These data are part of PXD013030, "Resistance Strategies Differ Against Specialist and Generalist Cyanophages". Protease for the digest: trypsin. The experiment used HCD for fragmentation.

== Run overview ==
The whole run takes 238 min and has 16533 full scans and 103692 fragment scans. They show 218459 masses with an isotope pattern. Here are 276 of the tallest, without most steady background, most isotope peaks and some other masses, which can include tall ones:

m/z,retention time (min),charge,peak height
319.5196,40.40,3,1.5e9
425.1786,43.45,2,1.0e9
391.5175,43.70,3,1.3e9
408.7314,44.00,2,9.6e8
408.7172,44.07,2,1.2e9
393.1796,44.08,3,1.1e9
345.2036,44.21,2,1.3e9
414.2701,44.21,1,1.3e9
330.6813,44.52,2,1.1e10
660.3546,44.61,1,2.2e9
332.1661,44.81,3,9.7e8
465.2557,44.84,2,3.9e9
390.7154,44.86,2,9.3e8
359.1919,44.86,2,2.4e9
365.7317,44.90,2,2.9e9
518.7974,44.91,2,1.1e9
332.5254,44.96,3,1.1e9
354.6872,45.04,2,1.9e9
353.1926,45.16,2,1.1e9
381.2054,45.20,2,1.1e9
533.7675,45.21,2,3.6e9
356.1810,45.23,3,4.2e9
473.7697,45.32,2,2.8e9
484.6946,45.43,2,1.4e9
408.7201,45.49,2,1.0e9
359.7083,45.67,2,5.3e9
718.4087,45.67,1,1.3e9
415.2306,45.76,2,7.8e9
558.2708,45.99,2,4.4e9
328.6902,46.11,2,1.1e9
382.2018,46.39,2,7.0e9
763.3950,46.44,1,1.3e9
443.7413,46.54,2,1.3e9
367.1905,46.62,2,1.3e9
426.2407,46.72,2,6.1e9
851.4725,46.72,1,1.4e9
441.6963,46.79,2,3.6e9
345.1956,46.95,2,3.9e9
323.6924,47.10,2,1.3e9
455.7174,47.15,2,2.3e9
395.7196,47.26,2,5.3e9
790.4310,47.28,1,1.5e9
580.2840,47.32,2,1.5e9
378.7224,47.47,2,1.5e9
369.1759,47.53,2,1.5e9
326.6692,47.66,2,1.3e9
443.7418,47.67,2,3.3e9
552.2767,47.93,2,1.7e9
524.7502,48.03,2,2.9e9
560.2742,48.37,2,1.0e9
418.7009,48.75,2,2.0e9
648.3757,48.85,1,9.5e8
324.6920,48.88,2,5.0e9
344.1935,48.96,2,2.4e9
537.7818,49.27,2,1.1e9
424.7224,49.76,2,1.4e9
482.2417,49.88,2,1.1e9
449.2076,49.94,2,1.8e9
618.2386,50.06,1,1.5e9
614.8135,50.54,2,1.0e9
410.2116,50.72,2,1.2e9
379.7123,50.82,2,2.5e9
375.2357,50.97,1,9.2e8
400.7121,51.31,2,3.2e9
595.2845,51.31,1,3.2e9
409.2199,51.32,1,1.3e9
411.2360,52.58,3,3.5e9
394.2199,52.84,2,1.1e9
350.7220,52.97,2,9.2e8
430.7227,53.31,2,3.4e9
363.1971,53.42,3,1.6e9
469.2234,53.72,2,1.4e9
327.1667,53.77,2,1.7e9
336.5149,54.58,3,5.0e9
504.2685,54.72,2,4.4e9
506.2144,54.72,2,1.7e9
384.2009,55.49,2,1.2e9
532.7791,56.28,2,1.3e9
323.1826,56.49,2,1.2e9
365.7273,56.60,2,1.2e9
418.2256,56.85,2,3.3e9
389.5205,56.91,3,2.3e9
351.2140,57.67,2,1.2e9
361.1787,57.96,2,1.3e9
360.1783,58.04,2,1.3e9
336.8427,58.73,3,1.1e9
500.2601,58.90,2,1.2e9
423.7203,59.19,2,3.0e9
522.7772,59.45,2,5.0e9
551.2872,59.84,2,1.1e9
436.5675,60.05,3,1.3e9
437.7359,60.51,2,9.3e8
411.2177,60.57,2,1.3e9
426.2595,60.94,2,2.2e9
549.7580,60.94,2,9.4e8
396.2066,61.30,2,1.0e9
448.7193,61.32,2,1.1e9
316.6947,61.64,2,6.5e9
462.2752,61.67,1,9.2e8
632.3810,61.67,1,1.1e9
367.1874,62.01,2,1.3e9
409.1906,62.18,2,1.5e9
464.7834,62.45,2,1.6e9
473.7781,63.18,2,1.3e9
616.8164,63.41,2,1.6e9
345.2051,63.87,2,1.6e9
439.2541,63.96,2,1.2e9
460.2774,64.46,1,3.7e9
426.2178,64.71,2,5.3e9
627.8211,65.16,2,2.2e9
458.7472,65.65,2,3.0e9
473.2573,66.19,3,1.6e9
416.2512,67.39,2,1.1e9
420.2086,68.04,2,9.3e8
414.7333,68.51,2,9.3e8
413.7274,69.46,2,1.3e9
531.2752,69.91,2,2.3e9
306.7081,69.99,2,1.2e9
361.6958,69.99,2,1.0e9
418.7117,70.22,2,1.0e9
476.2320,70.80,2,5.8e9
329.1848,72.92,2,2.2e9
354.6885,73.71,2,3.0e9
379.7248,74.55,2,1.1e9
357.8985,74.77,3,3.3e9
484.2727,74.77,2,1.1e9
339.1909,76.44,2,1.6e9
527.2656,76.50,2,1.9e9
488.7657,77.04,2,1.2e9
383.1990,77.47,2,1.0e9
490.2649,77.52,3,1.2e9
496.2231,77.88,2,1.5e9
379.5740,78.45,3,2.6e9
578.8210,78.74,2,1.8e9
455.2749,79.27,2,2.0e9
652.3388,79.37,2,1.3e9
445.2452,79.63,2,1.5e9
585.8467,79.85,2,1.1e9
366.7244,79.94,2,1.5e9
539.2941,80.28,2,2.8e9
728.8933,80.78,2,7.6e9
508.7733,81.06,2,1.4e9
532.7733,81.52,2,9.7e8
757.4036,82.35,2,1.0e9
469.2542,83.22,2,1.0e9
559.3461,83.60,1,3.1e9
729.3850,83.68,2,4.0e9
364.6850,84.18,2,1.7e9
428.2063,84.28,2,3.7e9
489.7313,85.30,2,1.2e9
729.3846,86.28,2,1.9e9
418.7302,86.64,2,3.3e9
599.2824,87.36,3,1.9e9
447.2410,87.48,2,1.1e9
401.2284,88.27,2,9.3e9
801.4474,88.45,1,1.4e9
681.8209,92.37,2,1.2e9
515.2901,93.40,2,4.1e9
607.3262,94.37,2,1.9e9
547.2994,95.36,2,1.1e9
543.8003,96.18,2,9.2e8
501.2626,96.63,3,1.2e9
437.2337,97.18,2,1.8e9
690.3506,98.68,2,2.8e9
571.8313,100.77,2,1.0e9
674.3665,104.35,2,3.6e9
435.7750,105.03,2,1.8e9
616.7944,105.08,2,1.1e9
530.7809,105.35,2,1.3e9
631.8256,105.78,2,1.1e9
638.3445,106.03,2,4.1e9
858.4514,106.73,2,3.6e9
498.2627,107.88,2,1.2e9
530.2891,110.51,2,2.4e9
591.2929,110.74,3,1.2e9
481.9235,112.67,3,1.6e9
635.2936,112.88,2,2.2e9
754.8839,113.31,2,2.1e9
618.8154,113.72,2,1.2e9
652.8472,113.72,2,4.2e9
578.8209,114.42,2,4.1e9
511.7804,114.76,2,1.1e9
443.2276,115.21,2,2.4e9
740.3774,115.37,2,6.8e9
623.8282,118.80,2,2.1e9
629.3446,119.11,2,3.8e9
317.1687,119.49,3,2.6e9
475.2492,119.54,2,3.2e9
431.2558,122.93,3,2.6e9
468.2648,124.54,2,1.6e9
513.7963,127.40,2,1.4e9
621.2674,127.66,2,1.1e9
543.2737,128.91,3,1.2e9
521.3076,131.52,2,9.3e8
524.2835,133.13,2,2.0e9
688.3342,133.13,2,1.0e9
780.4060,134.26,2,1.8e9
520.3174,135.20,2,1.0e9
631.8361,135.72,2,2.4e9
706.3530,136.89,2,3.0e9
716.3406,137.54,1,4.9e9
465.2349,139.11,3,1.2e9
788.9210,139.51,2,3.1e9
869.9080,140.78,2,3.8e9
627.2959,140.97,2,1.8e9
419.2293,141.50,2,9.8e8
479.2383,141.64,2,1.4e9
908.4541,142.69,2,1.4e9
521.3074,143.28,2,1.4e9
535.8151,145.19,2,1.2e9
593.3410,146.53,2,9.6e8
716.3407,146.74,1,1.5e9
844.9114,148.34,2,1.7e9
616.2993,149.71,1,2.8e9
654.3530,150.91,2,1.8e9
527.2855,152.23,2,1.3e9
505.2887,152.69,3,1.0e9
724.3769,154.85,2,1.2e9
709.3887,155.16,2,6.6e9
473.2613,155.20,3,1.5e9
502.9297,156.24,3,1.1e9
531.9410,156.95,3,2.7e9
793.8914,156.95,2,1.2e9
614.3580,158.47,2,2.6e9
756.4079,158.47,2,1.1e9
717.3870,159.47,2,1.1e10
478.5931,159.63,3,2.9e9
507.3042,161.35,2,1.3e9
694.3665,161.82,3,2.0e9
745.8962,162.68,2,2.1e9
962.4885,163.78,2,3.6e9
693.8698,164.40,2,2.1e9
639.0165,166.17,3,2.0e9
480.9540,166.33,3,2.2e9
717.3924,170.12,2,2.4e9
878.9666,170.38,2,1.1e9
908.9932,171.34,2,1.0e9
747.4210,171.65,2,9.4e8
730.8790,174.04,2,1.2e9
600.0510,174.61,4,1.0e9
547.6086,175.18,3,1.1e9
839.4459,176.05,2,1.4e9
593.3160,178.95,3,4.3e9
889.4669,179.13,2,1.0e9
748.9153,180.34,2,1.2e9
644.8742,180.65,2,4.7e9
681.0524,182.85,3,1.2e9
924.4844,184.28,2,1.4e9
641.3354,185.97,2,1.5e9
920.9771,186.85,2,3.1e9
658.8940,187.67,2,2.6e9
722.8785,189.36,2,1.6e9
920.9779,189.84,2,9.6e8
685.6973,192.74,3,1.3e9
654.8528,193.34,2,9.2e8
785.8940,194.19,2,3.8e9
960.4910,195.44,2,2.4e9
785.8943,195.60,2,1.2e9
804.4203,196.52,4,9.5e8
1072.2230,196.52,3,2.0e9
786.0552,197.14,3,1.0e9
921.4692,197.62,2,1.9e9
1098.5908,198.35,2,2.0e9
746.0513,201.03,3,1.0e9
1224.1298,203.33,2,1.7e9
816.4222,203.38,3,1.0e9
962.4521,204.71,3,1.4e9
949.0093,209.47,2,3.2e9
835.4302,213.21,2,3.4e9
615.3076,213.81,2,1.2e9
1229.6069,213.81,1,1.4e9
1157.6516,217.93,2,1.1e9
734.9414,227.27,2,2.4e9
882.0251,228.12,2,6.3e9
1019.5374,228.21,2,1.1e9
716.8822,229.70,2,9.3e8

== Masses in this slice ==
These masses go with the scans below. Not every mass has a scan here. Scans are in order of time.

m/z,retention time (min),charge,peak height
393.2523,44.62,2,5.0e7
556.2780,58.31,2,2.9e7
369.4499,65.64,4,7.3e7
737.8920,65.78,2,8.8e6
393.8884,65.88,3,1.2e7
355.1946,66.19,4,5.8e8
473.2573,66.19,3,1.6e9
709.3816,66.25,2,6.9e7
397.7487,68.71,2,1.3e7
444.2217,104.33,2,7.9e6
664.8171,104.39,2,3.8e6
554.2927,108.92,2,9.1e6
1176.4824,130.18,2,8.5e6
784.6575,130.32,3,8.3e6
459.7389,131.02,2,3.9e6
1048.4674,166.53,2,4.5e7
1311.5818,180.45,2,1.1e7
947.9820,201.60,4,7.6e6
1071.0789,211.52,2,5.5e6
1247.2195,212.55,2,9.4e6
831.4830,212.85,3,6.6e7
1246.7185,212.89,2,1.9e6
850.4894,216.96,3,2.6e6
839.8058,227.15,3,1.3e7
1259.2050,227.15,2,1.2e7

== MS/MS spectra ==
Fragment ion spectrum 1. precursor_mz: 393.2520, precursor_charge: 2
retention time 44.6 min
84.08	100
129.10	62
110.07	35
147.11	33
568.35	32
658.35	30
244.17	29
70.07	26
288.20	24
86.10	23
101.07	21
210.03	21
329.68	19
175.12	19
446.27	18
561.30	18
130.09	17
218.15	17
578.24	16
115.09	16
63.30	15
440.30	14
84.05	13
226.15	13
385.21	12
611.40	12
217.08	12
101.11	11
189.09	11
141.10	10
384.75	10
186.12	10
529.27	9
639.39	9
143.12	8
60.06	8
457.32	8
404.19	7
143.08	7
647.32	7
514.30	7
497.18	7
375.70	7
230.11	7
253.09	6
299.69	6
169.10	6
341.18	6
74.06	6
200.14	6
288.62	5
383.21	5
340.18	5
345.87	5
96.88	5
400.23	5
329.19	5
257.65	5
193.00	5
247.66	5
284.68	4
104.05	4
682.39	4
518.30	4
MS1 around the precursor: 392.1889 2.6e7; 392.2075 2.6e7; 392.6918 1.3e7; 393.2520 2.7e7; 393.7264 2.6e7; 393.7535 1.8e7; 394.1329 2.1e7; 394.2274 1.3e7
Match: RVLAQAK
Posterior probability: 90%
Peak assignments:
147.11  y1
218.15  y2
440.30  b4
568.35  b5
284.68  b5(2+)
639.39  b6
129.10  y1-H2O
130.09  y1-NH3
200.14  y2-H2O
611.40  a6
84.05  Imm-Q-NH3
84.08  Imm-K-NH3
86.10  Imm-L/I
101.07  Imm-Q
101.11  Imm-K

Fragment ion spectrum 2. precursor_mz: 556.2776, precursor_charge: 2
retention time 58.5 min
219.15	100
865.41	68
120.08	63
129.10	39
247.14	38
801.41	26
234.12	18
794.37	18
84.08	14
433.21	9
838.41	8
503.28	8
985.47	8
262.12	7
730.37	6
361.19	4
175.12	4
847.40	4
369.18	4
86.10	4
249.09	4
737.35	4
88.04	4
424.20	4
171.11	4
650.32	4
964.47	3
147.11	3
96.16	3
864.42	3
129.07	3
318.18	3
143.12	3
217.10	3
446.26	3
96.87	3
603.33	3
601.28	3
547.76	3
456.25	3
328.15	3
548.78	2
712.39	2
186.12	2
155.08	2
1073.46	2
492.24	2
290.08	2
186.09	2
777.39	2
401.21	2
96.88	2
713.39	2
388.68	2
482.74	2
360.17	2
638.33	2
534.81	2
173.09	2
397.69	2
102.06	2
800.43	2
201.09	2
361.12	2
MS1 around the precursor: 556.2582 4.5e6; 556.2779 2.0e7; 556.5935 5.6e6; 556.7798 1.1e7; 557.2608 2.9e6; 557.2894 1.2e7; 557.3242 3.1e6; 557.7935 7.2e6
Match: FVAGSM(ox)GPTTK
Posterior probability: 99%
Peak assignments:
147.11  y1
446.26  y4
503.28  y5
650.32  y6
737.35  y7
369.18  y7(2+)
794.37  y8
397.69  y8(2+)
865.41  y9
433.21  y9(2+)
964.47  y10
482.74  y10(2+)
247.14  b2
318.18  b3
129.10  y1-H2O
360.17  y7-H2O(2+)
730.37  y8-CH4SO
388.68  y8-H2O(2+)
801.41  y9-CH4SO
847.40  y9-H2O
401.21  y9-CH4SO(2+)
424.20  y9-H2O(2+)
219.15  a2
547.76  precursor-NH3(2+)
129.07  int AG
143.12  int VA-CO
155.08  int GP
171.11  int VA
84.08  Imm-K-NH3
120.08  Imm-F

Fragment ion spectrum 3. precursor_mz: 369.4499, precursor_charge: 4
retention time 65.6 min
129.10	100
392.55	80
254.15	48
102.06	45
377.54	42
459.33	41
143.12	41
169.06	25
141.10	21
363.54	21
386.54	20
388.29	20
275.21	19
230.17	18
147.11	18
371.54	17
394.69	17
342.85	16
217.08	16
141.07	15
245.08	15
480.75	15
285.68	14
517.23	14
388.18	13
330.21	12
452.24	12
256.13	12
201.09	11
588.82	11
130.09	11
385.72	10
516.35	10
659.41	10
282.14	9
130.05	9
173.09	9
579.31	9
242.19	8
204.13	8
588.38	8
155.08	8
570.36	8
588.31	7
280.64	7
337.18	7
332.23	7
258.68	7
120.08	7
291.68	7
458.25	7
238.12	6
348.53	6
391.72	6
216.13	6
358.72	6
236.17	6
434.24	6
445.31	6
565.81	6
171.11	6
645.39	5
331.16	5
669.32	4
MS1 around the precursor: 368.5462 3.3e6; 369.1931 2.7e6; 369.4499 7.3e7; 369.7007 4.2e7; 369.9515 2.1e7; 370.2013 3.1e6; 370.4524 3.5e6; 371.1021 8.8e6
Match: EGISK(cam)DEAEALKK
Posterior probability: 40%
Also possible: EGISKD(cam)EAEALKK 20%; EGISKDE(cam)AEALKK 10%; another sequence or form 30%
Peak assignments (top candidate):
147.11  y1
275.21  y2
388.29  y3
459.33  y4
230.17  y4(2+)
588.38  y5
659.41  y6
330.21  y6(2+)
452.24  y8(2+)
363.54  y9(3+)
588.31  y10(2+)
392.55  y10(3+)
129.10  y1-H2O
130.09  y1-NH3
570.36  y5-H2O
285.68  y5-H2O(2+)
385.72  y7-H2O(2+)
579.31  y10-H2O(2+)
169.06  b2-H2O
282.14  b3-H2O
669.32  b6-H2O
102.06  a1
388.18  int SK(cam)D
517.23  int SK(cam)DE

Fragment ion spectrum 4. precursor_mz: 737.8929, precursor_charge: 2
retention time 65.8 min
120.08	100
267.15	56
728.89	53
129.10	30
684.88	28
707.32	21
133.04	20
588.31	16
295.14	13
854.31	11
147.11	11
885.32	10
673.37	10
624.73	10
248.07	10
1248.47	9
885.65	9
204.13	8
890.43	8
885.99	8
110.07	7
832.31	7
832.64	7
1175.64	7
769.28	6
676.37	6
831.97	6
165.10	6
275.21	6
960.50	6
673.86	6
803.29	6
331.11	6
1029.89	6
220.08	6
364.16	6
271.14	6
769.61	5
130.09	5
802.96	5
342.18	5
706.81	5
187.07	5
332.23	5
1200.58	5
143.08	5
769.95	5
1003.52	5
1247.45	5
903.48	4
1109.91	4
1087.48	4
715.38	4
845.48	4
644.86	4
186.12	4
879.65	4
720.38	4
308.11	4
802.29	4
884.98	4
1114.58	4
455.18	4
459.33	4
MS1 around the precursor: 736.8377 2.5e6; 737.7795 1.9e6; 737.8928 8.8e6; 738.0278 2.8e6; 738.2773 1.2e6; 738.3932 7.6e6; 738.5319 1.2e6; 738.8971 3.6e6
Match: EGISKDE(cam)AEALKK
Posterior probability: 30%
Also possible: EGISKDEAE(cam)ALKK 30%; EGISK(cam)DEAEALKK 10%; another sequence or form 30%
Peak assignments (top candidate):
147.11  y1
275.21  y2
459.33  y4
845.48  y7
960.50  y8
1175.64  y10
588.31  y10(2+)
644.86  y11(2+)
673.37  y12(2+)
187.07  b2
1087.48  b10
1200.58  b11
129.10  y1-H2O
130.09  y1-NH3
728.89  precursor-H2O(2+)

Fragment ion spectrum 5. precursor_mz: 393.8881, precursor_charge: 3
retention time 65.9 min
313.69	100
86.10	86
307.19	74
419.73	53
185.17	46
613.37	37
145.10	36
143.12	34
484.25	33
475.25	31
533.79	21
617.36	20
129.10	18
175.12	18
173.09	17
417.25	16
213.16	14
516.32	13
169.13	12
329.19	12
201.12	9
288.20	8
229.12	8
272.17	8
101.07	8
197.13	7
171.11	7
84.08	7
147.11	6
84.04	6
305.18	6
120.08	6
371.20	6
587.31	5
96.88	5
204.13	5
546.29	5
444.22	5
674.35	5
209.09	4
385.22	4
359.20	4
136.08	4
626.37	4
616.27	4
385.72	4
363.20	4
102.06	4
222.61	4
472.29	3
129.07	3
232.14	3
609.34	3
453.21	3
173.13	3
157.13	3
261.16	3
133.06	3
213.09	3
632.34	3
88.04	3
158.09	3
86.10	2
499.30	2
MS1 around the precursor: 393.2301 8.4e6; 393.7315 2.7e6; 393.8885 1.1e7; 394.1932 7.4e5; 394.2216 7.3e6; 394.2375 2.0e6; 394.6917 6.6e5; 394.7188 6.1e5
Match: LVEPDPTRPR
Posterior probability: 99%
Peak assignments:
175.12  y1
272.17  y2
626.37  y5
313.69  y5(2+)
371.20  y6(2+)
419.73  y7(2+)
484.25  y8(2+)
533.79  y9(2+)
213.16  b2
158.09  y1-NH3
609.34  y5-NH3
305.18  y5-NH3(2+)
475.25  y8-H2O(2+)
185.17  a2
201.12  int VE-CO
213.09  int PD
229.12  int VE
84.04  Imm-E-H2O
86.10  Imm-L/I
88.04  Imm-D
102.06  Imm-E

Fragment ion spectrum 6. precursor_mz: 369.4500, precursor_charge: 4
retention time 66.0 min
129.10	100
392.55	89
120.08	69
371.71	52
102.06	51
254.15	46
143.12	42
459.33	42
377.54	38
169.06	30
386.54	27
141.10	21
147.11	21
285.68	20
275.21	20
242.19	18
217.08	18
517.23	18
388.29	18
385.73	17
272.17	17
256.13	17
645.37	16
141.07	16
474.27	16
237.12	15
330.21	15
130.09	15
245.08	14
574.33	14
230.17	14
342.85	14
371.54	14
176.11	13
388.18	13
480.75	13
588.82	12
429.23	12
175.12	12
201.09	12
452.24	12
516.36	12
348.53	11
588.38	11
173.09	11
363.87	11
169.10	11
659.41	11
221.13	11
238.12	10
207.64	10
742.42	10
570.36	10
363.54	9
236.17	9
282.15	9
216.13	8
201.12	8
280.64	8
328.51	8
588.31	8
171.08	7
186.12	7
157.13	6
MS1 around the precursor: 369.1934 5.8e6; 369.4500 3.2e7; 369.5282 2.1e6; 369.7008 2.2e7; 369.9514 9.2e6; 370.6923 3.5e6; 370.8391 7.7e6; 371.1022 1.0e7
Match: EGISK(cam)DEAEALKK
Posterior probability: 35%
Also possible: EGISKD(cam)EAEALKK 15%; EGISKDE(cam)AEALKK 15%; another sequence or form 35%
Peak assignments (top candidate):
147.11  y1
275.21  y2
388.29  y3
459.33  y4
230.17  y4(2+)
588.38  y5
659.41  y6
330.21  y6(2+)
452.24  y8(2+)
363.54  y9(3+)
392.55  y10(3+)
129.10  y1-H2O
130.09  y1-NH3
570.36  y5-H2O
285.68  y5-H2O(2+)
385.73  y7-H2O(2+)
169.06  b2-H2O
282.15  b3-H2O
102.06  a1
388.18  int SK(cam)D
517.23  int SK(cam)DE
363.87  y9(3+) iso1

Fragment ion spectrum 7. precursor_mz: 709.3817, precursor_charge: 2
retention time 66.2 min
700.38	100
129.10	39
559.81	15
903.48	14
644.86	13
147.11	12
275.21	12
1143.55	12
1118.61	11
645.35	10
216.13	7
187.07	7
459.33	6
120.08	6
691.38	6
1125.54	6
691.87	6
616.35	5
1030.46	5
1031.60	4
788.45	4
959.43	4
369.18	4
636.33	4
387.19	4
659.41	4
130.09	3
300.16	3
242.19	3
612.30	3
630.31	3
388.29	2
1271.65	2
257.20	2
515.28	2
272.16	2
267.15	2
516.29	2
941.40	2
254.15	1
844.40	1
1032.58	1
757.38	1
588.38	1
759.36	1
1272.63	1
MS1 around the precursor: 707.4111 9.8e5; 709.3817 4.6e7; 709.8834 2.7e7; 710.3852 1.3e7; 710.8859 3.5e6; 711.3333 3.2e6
Match: EGISKDEAEALKK
Posterior probability: 99%
Peak assignments:
147.11  y1
275.21  y2
388.29  y3
459.33  y4
588.38  y5
659.41  y6
788.45  y7
903.48  y8
516.29  y9(2+)
1118.61  y10
559.81  y10(2+)
616.35  y11(2+)
644.86  y12(2+)
187.07  b2
300.16  b3
387.19  b4
515.28  b5
630.31  b6
759.36  b7
959.43  b9
1030.46  b10
1143.55  b11
1271.65  b12
636.33  b12(2+)
129.10  y1-H2O
130.09  y1-NH3
257.20  y2-H2O
369.18  b4-H2O
612.30  b6-H2O
1125.54  b11-H2O
272.16  a3
700.38  precursor-H2O(2+)
216.13  int SK
242.19  int LK

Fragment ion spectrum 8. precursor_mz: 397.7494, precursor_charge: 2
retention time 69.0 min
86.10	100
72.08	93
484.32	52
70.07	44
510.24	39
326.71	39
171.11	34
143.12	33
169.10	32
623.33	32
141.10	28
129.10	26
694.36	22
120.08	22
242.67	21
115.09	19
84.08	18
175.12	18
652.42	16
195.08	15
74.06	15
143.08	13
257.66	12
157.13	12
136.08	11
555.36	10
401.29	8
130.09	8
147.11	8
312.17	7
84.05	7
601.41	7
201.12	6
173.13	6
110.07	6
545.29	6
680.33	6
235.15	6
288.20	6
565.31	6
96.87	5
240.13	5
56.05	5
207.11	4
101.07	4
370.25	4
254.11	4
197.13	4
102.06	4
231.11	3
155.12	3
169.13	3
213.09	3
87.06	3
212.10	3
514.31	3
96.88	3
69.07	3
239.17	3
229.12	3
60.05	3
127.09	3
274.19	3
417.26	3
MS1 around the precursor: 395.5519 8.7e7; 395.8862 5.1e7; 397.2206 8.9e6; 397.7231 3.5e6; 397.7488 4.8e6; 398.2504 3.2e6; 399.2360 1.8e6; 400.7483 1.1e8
Match: AAPAPLVR
Posterior probability: 99%
Peak assignments:
175.12  y1
274.19  y2
484.32  y4
242.67  y4(2+)
555.36  y5
652.42  y6
326.71  y6(2+)
143.08  b2
240.13  b3
115.09  a2
141.10  int AP-CO
169.10  int AP
70.07  Imm-P
72.08  Imm-V
86.10  Imm-L/I

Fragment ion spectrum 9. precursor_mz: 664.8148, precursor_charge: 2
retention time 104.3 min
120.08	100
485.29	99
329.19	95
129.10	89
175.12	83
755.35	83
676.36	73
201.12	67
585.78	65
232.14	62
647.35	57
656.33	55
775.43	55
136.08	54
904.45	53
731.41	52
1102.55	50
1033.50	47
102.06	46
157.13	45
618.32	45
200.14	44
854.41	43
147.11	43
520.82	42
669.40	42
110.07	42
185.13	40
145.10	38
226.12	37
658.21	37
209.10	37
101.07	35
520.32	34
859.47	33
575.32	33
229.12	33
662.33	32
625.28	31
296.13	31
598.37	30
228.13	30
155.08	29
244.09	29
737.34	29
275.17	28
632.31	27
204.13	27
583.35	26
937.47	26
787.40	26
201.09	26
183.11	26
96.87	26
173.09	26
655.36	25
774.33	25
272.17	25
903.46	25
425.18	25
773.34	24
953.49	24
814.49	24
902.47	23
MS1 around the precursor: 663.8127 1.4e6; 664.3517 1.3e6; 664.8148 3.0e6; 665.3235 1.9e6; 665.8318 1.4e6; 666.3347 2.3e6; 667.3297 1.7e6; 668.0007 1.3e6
Match: GTHEELMALDGR
Posterior probability: 90%
Peak assignments:
175.12  y1
232.14  y2
662.33  y6
904.45  y8
1033.50  y9
585.78  y10(2+)
296.13  b3
425.18  b4
102.06  Imm-E
110.07  Imm-H

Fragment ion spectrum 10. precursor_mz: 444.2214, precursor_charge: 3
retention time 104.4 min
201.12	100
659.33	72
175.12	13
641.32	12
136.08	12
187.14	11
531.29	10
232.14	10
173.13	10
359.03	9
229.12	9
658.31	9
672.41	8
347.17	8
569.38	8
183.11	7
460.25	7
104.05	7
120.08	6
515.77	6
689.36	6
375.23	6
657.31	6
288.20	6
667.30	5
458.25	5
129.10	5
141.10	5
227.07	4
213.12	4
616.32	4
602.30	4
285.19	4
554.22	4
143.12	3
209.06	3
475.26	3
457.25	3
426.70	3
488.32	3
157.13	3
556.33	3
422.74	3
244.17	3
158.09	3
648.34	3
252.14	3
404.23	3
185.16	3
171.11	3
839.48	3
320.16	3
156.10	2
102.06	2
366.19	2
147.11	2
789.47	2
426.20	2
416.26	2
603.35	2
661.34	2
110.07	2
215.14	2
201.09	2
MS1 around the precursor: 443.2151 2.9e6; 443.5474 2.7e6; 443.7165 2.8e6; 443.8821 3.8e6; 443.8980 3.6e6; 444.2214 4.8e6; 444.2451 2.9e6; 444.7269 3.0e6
Match: GTHEELMALDGR picked at isotope +2
Posterior probability: 85%
Also possible: another sequence or form 15%
Peak assignments:
175.12  y1
232.14  y2
347.17  y3
460.25  y4
531.29  y5
554.22  b5
667.30  b6
158.09  y1-NH3
102.06  Imm-E
104.05  Imm-M
110.07  Imm-H

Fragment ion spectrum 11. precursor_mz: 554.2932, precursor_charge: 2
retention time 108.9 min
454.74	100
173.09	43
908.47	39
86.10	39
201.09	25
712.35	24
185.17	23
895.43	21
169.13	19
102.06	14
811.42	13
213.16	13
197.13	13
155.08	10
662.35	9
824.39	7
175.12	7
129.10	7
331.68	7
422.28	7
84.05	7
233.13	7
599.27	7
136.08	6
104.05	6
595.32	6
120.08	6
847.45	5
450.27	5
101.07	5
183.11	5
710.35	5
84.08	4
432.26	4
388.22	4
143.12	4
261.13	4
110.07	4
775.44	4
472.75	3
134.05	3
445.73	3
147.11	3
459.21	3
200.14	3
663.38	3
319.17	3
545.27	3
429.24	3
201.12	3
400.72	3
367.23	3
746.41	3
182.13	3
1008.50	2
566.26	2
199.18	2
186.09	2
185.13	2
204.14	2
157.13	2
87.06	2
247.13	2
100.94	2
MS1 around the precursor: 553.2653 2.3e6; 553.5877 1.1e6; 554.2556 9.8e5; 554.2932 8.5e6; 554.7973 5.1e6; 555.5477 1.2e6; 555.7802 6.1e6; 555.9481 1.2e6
Match: VLANDYLSGR
Posterior probability: 99%
Peak assignments:
175.12  y1
319.17  y3
432.26  y4
595.32  y5
710.35  y6
824.39  y7
895.43  y8
213.16  b2
185.17  a2
86.10  Imm-L/I
87.06  Imm-N
136.08  Imm-Y

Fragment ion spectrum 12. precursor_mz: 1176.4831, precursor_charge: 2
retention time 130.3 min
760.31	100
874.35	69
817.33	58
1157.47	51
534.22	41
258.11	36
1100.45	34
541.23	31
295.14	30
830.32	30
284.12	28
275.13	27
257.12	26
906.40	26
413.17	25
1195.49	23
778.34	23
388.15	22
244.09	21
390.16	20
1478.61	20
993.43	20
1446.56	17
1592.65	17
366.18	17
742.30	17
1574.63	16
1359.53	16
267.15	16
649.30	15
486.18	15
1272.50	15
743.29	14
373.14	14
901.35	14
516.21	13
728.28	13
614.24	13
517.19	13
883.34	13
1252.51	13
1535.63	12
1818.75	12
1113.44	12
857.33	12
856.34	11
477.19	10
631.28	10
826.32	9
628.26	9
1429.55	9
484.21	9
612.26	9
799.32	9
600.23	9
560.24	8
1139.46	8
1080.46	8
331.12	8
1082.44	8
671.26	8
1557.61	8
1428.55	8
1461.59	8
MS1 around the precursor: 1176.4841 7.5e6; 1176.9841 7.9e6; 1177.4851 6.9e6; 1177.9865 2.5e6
Match: FFAPDAEQSSDGPEGGPEGSDQQ
Posterior probability: 99%
Peak assignments:
275.13  y2
390.16  y3
477.19  y4
534.22  y5
760.31  y7
817.33  y8
874.35  y9
1100.45  y11
1157.47  y12
1272.50  y13
1359.53  y14
1446.56  y15
1574.63  y16
295.14  b2
366.18  b3
649.30  b6
778.34  b7
906.40  b8
993.43  b9
1080.46  b10
1195.49  b11
1252.51  b12
1478.61  b14
1535.63  b15
1592.65  b16
1818.75  b18
257.12  y2-H2O
258.11  y2-NH3
373.14  y3-NH3
516.21  y5-H2O
517.19  y5-NH3
742.30  y7-H2O
743.29  y7-NH3
799.32  y8-H2O
856.34  y9-H2O
857.33  y9-NH3
1082.44  y11-H2O
1139.46  y12-H2O
1428.55  y15-H2O
1429.55  y15-NH3
267.15  a2
244.09  int DQ
284.12  int APD
331.12  int SDQ
388.15  int GSDQ
413.17  int PDAE
486.18  int PEGSD
541.23  int PDAEQ
614.24  int PEGSDQ
628.26  int PDAEQS

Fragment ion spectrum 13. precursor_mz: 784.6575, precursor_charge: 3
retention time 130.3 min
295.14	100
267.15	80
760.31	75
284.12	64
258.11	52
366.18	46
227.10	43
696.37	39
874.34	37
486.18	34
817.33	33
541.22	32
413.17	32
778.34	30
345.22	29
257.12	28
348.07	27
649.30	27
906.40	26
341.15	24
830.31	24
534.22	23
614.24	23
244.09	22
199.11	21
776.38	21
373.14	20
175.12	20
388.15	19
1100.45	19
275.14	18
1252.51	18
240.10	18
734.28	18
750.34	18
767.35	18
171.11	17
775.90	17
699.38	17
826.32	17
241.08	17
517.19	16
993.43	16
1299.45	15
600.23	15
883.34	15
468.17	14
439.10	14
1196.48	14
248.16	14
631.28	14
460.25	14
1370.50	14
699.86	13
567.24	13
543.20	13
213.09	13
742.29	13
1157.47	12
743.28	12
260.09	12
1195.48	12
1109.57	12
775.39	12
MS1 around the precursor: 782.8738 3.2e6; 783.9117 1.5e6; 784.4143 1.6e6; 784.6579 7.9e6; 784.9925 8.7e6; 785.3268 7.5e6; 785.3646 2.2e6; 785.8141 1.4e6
The same neutral mass as scan 12, at another charge and at about the same time. Recurring here: that scan's b11, b12, y2, y5, y7, y8, y11 and y12.
Match: FFAPDAEQSSDGPEGGPEGSDQQ
Posterior probability: 99%
Peak assignments:
275.14  y2
534.22  y5
760.31  y7
817.33  y8
1100.45  y11
1157.47  y12
295.14  b2
366.18  b3
649.30  b6
778.34  b7
906.40  b8
993.43  b9
1195.48  b11
1252.51  b12
257.12  y2-H2O
258.11  y2-NH3
373.14  y3-NH3
517.19  y5-NH3
742.29  y7-H2O
743.28  y7-NH3
631.28  b6-H2O
267.15  a2
199.11  int PE-CO
213.09  int PD
227.10  int PE
244.09  int DQ
260.09  int SDG
284.12  int APD
341.15  int GPEG
388.15  int GSDQ
413.17  int PDAE
486.18  int PEGSD
541.22  int PDAEQ
567.24  int PEGGPE
614.24  int PEGSDQ
1196.48  b11 iso1

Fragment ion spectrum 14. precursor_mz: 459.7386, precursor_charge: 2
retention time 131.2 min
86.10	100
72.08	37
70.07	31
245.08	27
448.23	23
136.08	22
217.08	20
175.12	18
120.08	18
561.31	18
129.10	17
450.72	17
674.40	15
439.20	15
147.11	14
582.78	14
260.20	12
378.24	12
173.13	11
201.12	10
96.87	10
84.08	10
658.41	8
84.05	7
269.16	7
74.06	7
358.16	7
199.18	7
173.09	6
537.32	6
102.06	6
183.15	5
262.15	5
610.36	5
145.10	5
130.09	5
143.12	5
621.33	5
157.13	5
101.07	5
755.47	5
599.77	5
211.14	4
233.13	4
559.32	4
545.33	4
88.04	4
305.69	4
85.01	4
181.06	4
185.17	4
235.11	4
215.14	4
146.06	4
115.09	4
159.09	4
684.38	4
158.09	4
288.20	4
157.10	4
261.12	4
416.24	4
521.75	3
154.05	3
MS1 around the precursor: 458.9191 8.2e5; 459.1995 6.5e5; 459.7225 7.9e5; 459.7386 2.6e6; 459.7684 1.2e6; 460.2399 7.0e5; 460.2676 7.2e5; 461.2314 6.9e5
Match: DELIWSR
Posterior probability: 98%
Peak assignments:
175.12  y1
262.15  y2
448.23  y3
561.31  y4
674.40  y5
245.08  b2
358.16  b3
158.09  y1-NH3
88.04  a1
217.08  a2
84.05  Imm-E-H2O
86.10  Imm-L/I
102.06  Imm-E
159.09  Imm-W

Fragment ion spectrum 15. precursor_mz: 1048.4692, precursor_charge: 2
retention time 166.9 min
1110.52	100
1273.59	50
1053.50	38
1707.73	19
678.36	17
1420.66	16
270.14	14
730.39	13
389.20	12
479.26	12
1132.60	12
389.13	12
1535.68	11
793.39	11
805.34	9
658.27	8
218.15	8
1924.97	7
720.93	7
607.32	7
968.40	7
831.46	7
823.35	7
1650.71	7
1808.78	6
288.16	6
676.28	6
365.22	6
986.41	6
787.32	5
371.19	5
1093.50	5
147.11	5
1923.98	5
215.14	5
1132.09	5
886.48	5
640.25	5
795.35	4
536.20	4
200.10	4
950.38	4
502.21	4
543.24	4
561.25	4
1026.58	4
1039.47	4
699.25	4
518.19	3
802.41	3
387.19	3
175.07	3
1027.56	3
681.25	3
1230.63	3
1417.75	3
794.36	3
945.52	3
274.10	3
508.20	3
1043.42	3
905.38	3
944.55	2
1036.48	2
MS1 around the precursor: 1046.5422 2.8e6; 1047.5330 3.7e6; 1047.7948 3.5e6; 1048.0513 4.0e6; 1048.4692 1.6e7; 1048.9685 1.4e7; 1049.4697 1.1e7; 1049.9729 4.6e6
Match: SSLTGDDFYGPYDAQNFAK
Posterior probability: 99%
Peak assignments:
147.11  y1
218.15  y2
365.22  y3
479.26  y4
607.32  y5
678.36  y6
793.39  y7
1053.50  y9
1110.52  y10
1273.59  y11
1420.66  y12
1535.68  y13
1650.71  y14
1707.73  y15
1808.78  y16
175.07  b2
288.16  b3
389.20  b4
561.25  b6
676.28  b7
823.35  b8
986.41  b9
1043.42  b10
1036.48  y9-NH3
1093.50  y10-NH3
270.14  b3-H2O
371.19  b4-H2O
543.24  b6-H2O
658.27  b7-H2O
805.34  b8-H2O
968.40  b9-H2O
795.35  a8
1039.47  precursor-H2O(2+)
200.10  int AQ
215.14  int LT
387.19  int LTGD
389.13  int TGDD

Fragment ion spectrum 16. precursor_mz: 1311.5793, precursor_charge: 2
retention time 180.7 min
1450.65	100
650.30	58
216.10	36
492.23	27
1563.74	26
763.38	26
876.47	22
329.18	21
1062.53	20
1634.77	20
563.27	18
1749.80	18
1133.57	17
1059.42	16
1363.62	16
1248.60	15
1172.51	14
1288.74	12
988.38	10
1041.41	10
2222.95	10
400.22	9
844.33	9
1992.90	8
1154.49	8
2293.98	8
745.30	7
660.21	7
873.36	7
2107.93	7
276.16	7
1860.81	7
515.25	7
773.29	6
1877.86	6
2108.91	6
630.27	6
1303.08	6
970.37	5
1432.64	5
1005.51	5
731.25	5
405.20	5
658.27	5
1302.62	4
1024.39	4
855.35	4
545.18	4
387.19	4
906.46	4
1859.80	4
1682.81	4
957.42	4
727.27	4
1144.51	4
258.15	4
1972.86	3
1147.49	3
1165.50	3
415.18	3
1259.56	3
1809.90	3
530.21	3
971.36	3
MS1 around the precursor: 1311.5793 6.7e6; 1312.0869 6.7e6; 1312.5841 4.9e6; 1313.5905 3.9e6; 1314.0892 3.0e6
Match: SQIADDDQDAISDDAGELLSASEEK
Posterior probability: 99%
Peak assignments:
276.16  y2
405.20  y3
492.23  y4
563.27  y5
650.30  y6
763.38  y7
876.47  y8
1005.51  y9
1062.53  y10
1133.57  y11
1248.60  y12
1363.62  y13
1450.65  y14
1563.74  y15
1634.77  y16
1749.80  y17
1877.86  y18
1992.90  y19
2107.93  y20
2222.95  y21
2293.98  y22
1147.49  y22(2+)
216.10  b2
329.18  b3
400.22  b4
515.25  b5
630.27  b6
745.30  b7
873.36  b8
988.38  b9
1059.42  b10
1172.51  b11
1972.86  b19
258.15  y2-H2O
387.19  y3-H2O
1432.64  y14-H2O
855.35  b8-H2O
970.37  b9-H2O
971.36  b9-NH3
1041.41  b10-H2O
1154.49  b11-H2O
1144.51  a11
415.18  int IADD

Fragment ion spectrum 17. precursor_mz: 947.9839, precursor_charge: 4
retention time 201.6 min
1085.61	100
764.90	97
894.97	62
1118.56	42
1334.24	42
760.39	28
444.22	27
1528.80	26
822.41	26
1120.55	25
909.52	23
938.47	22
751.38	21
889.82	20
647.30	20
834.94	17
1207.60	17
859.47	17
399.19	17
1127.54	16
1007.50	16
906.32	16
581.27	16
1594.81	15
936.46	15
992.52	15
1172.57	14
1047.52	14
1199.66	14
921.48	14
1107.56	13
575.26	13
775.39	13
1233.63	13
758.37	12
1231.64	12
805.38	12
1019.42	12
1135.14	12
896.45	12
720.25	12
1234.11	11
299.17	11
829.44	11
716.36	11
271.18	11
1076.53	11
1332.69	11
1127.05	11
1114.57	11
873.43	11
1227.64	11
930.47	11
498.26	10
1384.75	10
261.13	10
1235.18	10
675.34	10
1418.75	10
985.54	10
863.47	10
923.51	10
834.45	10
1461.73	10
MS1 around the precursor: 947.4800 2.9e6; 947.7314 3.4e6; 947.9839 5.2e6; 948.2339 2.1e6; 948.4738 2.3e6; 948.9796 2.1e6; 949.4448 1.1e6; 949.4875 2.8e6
Match: C(cam)SEDDLWLTPTAEVPVTSLHRDEIIPADQLPLR picked at isotope +2
Posterior probability: 90%
Peak assignments:
909.52  y8
1085.61  y19(2+)
1135.14  y20(2+)
1199.66  y21(2+)
1235.18  y22(2+)
1334.24  y24(2+)
889.82  y24(3+)
1384.75  y25(2+)
923.51  y25(3+)
720.25  b6
906.32  b7
1019.42  b8
271.18  y2-NH3
399.19  int PTAE
498.26  int PTAEV

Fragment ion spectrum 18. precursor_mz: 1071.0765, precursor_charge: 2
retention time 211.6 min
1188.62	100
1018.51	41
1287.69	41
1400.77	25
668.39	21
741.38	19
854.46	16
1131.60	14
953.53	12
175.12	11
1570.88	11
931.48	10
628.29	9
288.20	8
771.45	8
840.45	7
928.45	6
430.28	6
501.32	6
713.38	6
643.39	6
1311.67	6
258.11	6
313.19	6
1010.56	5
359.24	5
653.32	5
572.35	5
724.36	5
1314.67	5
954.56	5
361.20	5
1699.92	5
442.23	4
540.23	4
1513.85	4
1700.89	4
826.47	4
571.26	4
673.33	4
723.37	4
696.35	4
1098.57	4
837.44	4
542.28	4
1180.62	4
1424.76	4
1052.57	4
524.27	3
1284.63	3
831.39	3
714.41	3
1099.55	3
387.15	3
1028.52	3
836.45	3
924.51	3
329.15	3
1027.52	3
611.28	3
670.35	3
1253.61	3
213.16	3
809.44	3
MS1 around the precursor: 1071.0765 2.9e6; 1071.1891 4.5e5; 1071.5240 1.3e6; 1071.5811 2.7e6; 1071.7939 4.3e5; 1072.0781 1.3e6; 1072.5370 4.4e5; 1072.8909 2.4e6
Match: LAQEEGLLVGISC(cam)GAAAAAAIR
Posterior probability: 99%
Peak assignments:
175.12  y1
288.20  y2
359.24  y3
430.28  y4
501.32  y5
572.35  y6
643.39  y7
771.45  y9
931.48  y10
1018.51  y11
1131.60  y12
1188.62  y13
1287.69  y14
1400.77  y15
1513.85  y16
1570.88  y17
1699.92  y18
313.19  b3
442.23  b4
628.29  b6
741.38  b7
854.46  b8
953.53  b9
1010.56  b10
723.37  b7-H2O
724.36  b7-NH3
836.45  b8-H2O
837.44  b8-NH3
713.38  a7
213.16  int LV
258.11  int QE
329.15  int AQE
387.15  int QEE

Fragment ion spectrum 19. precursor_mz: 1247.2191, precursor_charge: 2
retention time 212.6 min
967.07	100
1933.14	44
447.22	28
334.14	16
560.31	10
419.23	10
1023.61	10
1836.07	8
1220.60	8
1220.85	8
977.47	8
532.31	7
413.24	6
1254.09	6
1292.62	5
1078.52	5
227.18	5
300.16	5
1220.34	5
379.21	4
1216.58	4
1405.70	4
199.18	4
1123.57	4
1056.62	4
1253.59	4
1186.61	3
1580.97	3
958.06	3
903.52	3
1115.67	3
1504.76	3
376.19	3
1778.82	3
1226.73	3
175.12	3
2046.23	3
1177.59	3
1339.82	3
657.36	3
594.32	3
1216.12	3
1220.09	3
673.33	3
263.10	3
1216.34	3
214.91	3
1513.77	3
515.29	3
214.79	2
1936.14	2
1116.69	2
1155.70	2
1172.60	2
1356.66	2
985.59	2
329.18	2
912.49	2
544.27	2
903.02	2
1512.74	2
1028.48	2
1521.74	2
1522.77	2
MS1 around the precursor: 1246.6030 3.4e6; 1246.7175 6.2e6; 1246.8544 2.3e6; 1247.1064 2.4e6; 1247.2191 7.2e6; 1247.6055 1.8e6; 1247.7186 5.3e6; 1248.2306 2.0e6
Match: FDAILPPGTGAILAVAASRPTVVAGK picked at isotope +1
Posterior probability: 90%
Peak assignments:
985.59  y10
1056.62  y11
1155.70  y12
1226.73  y13
1339.82  y14
1580.97  y17
1836.07  y20
1933.14  y21
967.07  y21(2+)
2046.23  y22
1023.61  y22(2+)
1115.67  y24(2+)
263.10  b2
334.14  b3
447.22  b4
560.31  b5
657.36  b6
912.49  b9
958.06  y21-H2O(2+)
419.23  a4
532.31  a5
199.18  int IL-CO
227.18  int IL
300.16  int DAI
413.24  int DAIL

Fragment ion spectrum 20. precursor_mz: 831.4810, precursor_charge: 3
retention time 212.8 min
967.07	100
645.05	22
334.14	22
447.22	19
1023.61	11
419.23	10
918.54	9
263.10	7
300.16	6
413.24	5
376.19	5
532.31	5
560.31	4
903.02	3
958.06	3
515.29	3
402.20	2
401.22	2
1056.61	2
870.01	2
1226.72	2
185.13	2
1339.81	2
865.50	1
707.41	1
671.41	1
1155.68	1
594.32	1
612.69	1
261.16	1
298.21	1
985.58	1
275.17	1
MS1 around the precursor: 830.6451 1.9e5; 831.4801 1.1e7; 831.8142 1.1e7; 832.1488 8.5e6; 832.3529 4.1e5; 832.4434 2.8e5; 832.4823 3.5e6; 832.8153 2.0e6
Match: FDAILPPGTGAILAVAASRPTVVAGK
Posterior probability: 99%
Peak assignments:
275.17  y3
671.41  y7
985.58  y10
1056.61  y11
1155.68  y12
1226.72  y13
1339.81  y14
870.01  y19(2+)
918.54  y20(2+)
967.07  y21(2+)
1023.61  y22(2+)
263.10  b2
334.14  b3
447.22  b4
560.31  b5
958.06  y21-H2O(2+)
419.23  a4
532.31  a5
185.13  int AI
298.21  int AIL
300.16  int DAI
413.24  int DAIL

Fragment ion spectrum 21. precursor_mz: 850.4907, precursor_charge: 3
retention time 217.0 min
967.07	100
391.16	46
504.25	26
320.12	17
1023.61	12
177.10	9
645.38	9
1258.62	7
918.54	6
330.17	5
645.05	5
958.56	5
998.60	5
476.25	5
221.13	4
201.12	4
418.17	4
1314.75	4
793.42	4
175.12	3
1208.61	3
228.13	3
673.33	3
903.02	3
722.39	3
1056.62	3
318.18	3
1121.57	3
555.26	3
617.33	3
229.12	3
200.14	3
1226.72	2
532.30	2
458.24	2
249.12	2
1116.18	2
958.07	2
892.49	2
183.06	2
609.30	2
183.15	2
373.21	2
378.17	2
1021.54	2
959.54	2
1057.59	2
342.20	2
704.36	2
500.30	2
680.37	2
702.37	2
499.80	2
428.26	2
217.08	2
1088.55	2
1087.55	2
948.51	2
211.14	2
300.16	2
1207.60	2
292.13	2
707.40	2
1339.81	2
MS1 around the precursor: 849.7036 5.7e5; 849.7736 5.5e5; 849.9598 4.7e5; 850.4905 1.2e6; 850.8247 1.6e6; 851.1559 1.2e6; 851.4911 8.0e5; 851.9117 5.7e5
Match: (cam)-FDAILPPGTGAILAVAASRPTVVAGK
Posterior probability: 35%
Also possible: another sequence or form 65%
Peak assignments:
1056.62  y11
1226.72  y13
1339.81  y14
918.54  y20(2+)
967.07  y21(2+)
1023.61  y22(2+)
320.12  b2
391.16  b3
504.25  b4
617.33  b5
958.07  y21-H2O(2+)
958.56  y21-NH3(2+)
793.42  b7-H2O
177.10  a1
292.13  a2
476.25  a4
183.15  int LP-CO
201.12  int TV
211.14  int LP
228.13  int VAG
300.16  int DAI

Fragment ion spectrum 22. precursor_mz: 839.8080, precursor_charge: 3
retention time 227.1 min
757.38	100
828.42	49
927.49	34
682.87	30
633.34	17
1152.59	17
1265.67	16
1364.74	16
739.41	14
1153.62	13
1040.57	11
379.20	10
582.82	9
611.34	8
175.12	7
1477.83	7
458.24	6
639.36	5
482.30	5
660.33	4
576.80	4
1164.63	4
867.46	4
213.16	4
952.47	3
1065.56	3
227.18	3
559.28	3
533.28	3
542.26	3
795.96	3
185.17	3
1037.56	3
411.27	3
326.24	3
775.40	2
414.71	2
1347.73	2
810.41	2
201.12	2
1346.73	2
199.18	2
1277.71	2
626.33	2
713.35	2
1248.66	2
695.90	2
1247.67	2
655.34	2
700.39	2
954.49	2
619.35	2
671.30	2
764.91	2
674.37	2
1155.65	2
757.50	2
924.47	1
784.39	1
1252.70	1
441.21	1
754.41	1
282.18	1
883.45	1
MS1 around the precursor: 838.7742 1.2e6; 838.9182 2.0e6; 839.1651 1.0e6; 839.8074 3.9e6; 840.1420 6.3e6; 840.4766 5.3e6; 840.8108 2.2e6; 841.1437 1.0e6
Match: LSPLAEQQGLDLVLLVAPTTPADR
Posterior probability: 99%
Peak assignments:
458.24  y4
559.28  y5
660.33  y6
757.38  y7
379.20  y7(2+)
828.42  y8
414.71  y8(2+)
927.49  y9
1040.57  y10
201.12  b2
482.30  b5
611.34  b6
867.46  b8
924.47  b9
1037.56  b10
1152.59  b11
1265.67  b12
1364.74  b13
1477.83  b14
441.21  y4-NH3
542.26  y5-NH3
810.41  y8-H2O
1247.67  b12-H2O
1248.66  b12-NH3
1346.73  b13-H2O
1347.73  b13-NH3
213.16  int LV
227.18  int LL
326.24  int LVL

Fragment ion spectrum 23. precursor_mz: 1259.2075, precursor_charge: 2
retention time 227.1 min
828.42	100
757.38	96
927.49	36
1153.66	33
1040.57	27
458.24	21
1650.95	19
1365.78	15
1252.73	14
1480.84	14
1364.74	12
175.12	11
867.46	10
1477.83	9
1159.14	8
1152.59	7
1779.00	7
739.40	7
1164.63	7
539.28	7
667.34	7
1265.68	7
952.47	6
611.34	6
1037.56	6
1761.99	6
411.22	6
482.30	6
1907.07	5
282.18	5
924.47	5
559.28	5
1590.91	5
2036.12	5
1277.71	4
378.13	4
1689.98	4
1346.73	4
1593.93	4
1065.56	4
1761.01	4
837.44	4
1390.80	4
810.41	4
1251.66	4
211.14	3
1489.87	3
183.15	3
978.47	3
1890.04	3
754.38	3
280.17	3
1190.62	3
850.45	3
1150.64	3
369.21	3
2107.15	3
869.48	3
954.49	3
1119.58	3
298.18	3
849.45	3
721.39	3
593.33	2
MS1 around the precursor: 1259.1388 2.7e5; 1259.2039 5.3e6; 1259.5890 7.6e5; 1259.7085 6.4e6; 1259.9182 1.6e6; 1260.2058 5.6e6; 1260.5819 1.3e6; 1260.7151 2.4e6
Same neutral mass as scan 22, at another charge and at about the same time. The peaks in common include that scan's b13, b14, y4, y5, y7, y8, y9 and y10.
Match: LSPLAEQQGLDLVLLVAPTTPADR
Posterior probability: 99%
Peak assignments:
175.12  y1
458.24  y4
559.28  y5
757.38  y7
828.42  y8
927.49  y9
1040.57  y10
1153.66  y11
1252.73  y12
1480.84  y14
1593.93  y15
1650.95  y16
1779.00  y17
1907.07  y18
2036.12  y19
2107.15  y20
1159.14  y22(2+)
298.18  b3
482.30  b5
611.34  b6
739.40  b7
867.46  b8
924.47  b9
1037.56  b10
1152.59  b11
1265.68  b12
1364.74  b13
1477.83  b14
1590.91  b15
1689.98  b16
1761.01  b17
810.41  y8-H2O
1890.04  y18-NH3
1150.64  y22-NH3(2+)
280.17  b3-H2O
593.33  b6-H2O
721.39  b7-H2O
849.45  b8-H2O
1346.73  b13-H2O
183.15  int PL-CO
211.14  int PL
282.18  int PLA
369.21  int SPLA
539.28  int PLAEQ
667.34  int PLAEQQ

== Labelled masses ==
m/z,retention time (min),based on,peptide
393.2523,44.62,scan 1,RVLAQAK
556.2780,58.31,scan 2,FVAGSM(ox)GPTTK
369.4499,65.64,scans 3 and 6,EGISK(cam)DEAEALKK (only a guess)
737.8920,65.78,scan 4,EGISKDE(cam)AEALKK (only a guess)
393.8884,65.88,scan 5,LVEPDPTRPR
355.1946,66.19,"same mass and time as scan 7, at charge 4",EGISKDEAEALKK
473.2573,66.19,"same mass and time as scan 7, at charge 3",EGISKDEAEALKK
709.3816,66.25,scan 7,EGISKDEAEALKK
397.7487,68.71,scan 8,AAPAPLVR
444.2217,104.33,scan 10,GTHEELMALDGR picked at isotope +2
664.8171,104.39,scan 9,GTHEELMALDGR
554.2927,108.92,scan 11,VLANDYLSGR
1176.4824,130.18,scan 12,FFAPDAEQSSDGPEGGPEGSDQQ
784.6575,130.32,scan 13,FFAPDAEQSSDGPEGGPEGSDQQ
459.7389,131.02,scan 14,DELIWSR
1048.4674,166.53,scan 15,SSLTGDDFYGPYDAQNFAK
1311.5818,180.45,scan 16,SQIADDDQDAISDDAGELLSASEEK
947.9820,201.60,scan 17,C(cam)SEDDLWLTPTAEVPVTSLHRDEIIPADQLPLR picked at isotope +2
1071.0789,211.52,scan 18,LAQEEGLLVGISC(cam)GAAAAAAIR
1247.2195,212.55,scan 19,FDAILPPGTGAILAVAASRPTVVAGK picked at isotope +1
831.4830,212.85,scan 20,FDAILPPGTGAILAVAASRPTVVAGK
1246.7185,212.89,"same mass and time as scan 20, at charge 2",FDAILPPGTGAILAVAASRPTVVAGK
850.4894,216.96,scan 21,(cam)-FDAILPPGTGAILAVAASRPTVVAGK (only a guess)
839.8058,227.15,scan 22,LSPLAEQQGLDLVLLVAPTTPADR
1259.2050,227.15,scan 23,LSPLAEQQGLDLVLLVAPTTPADR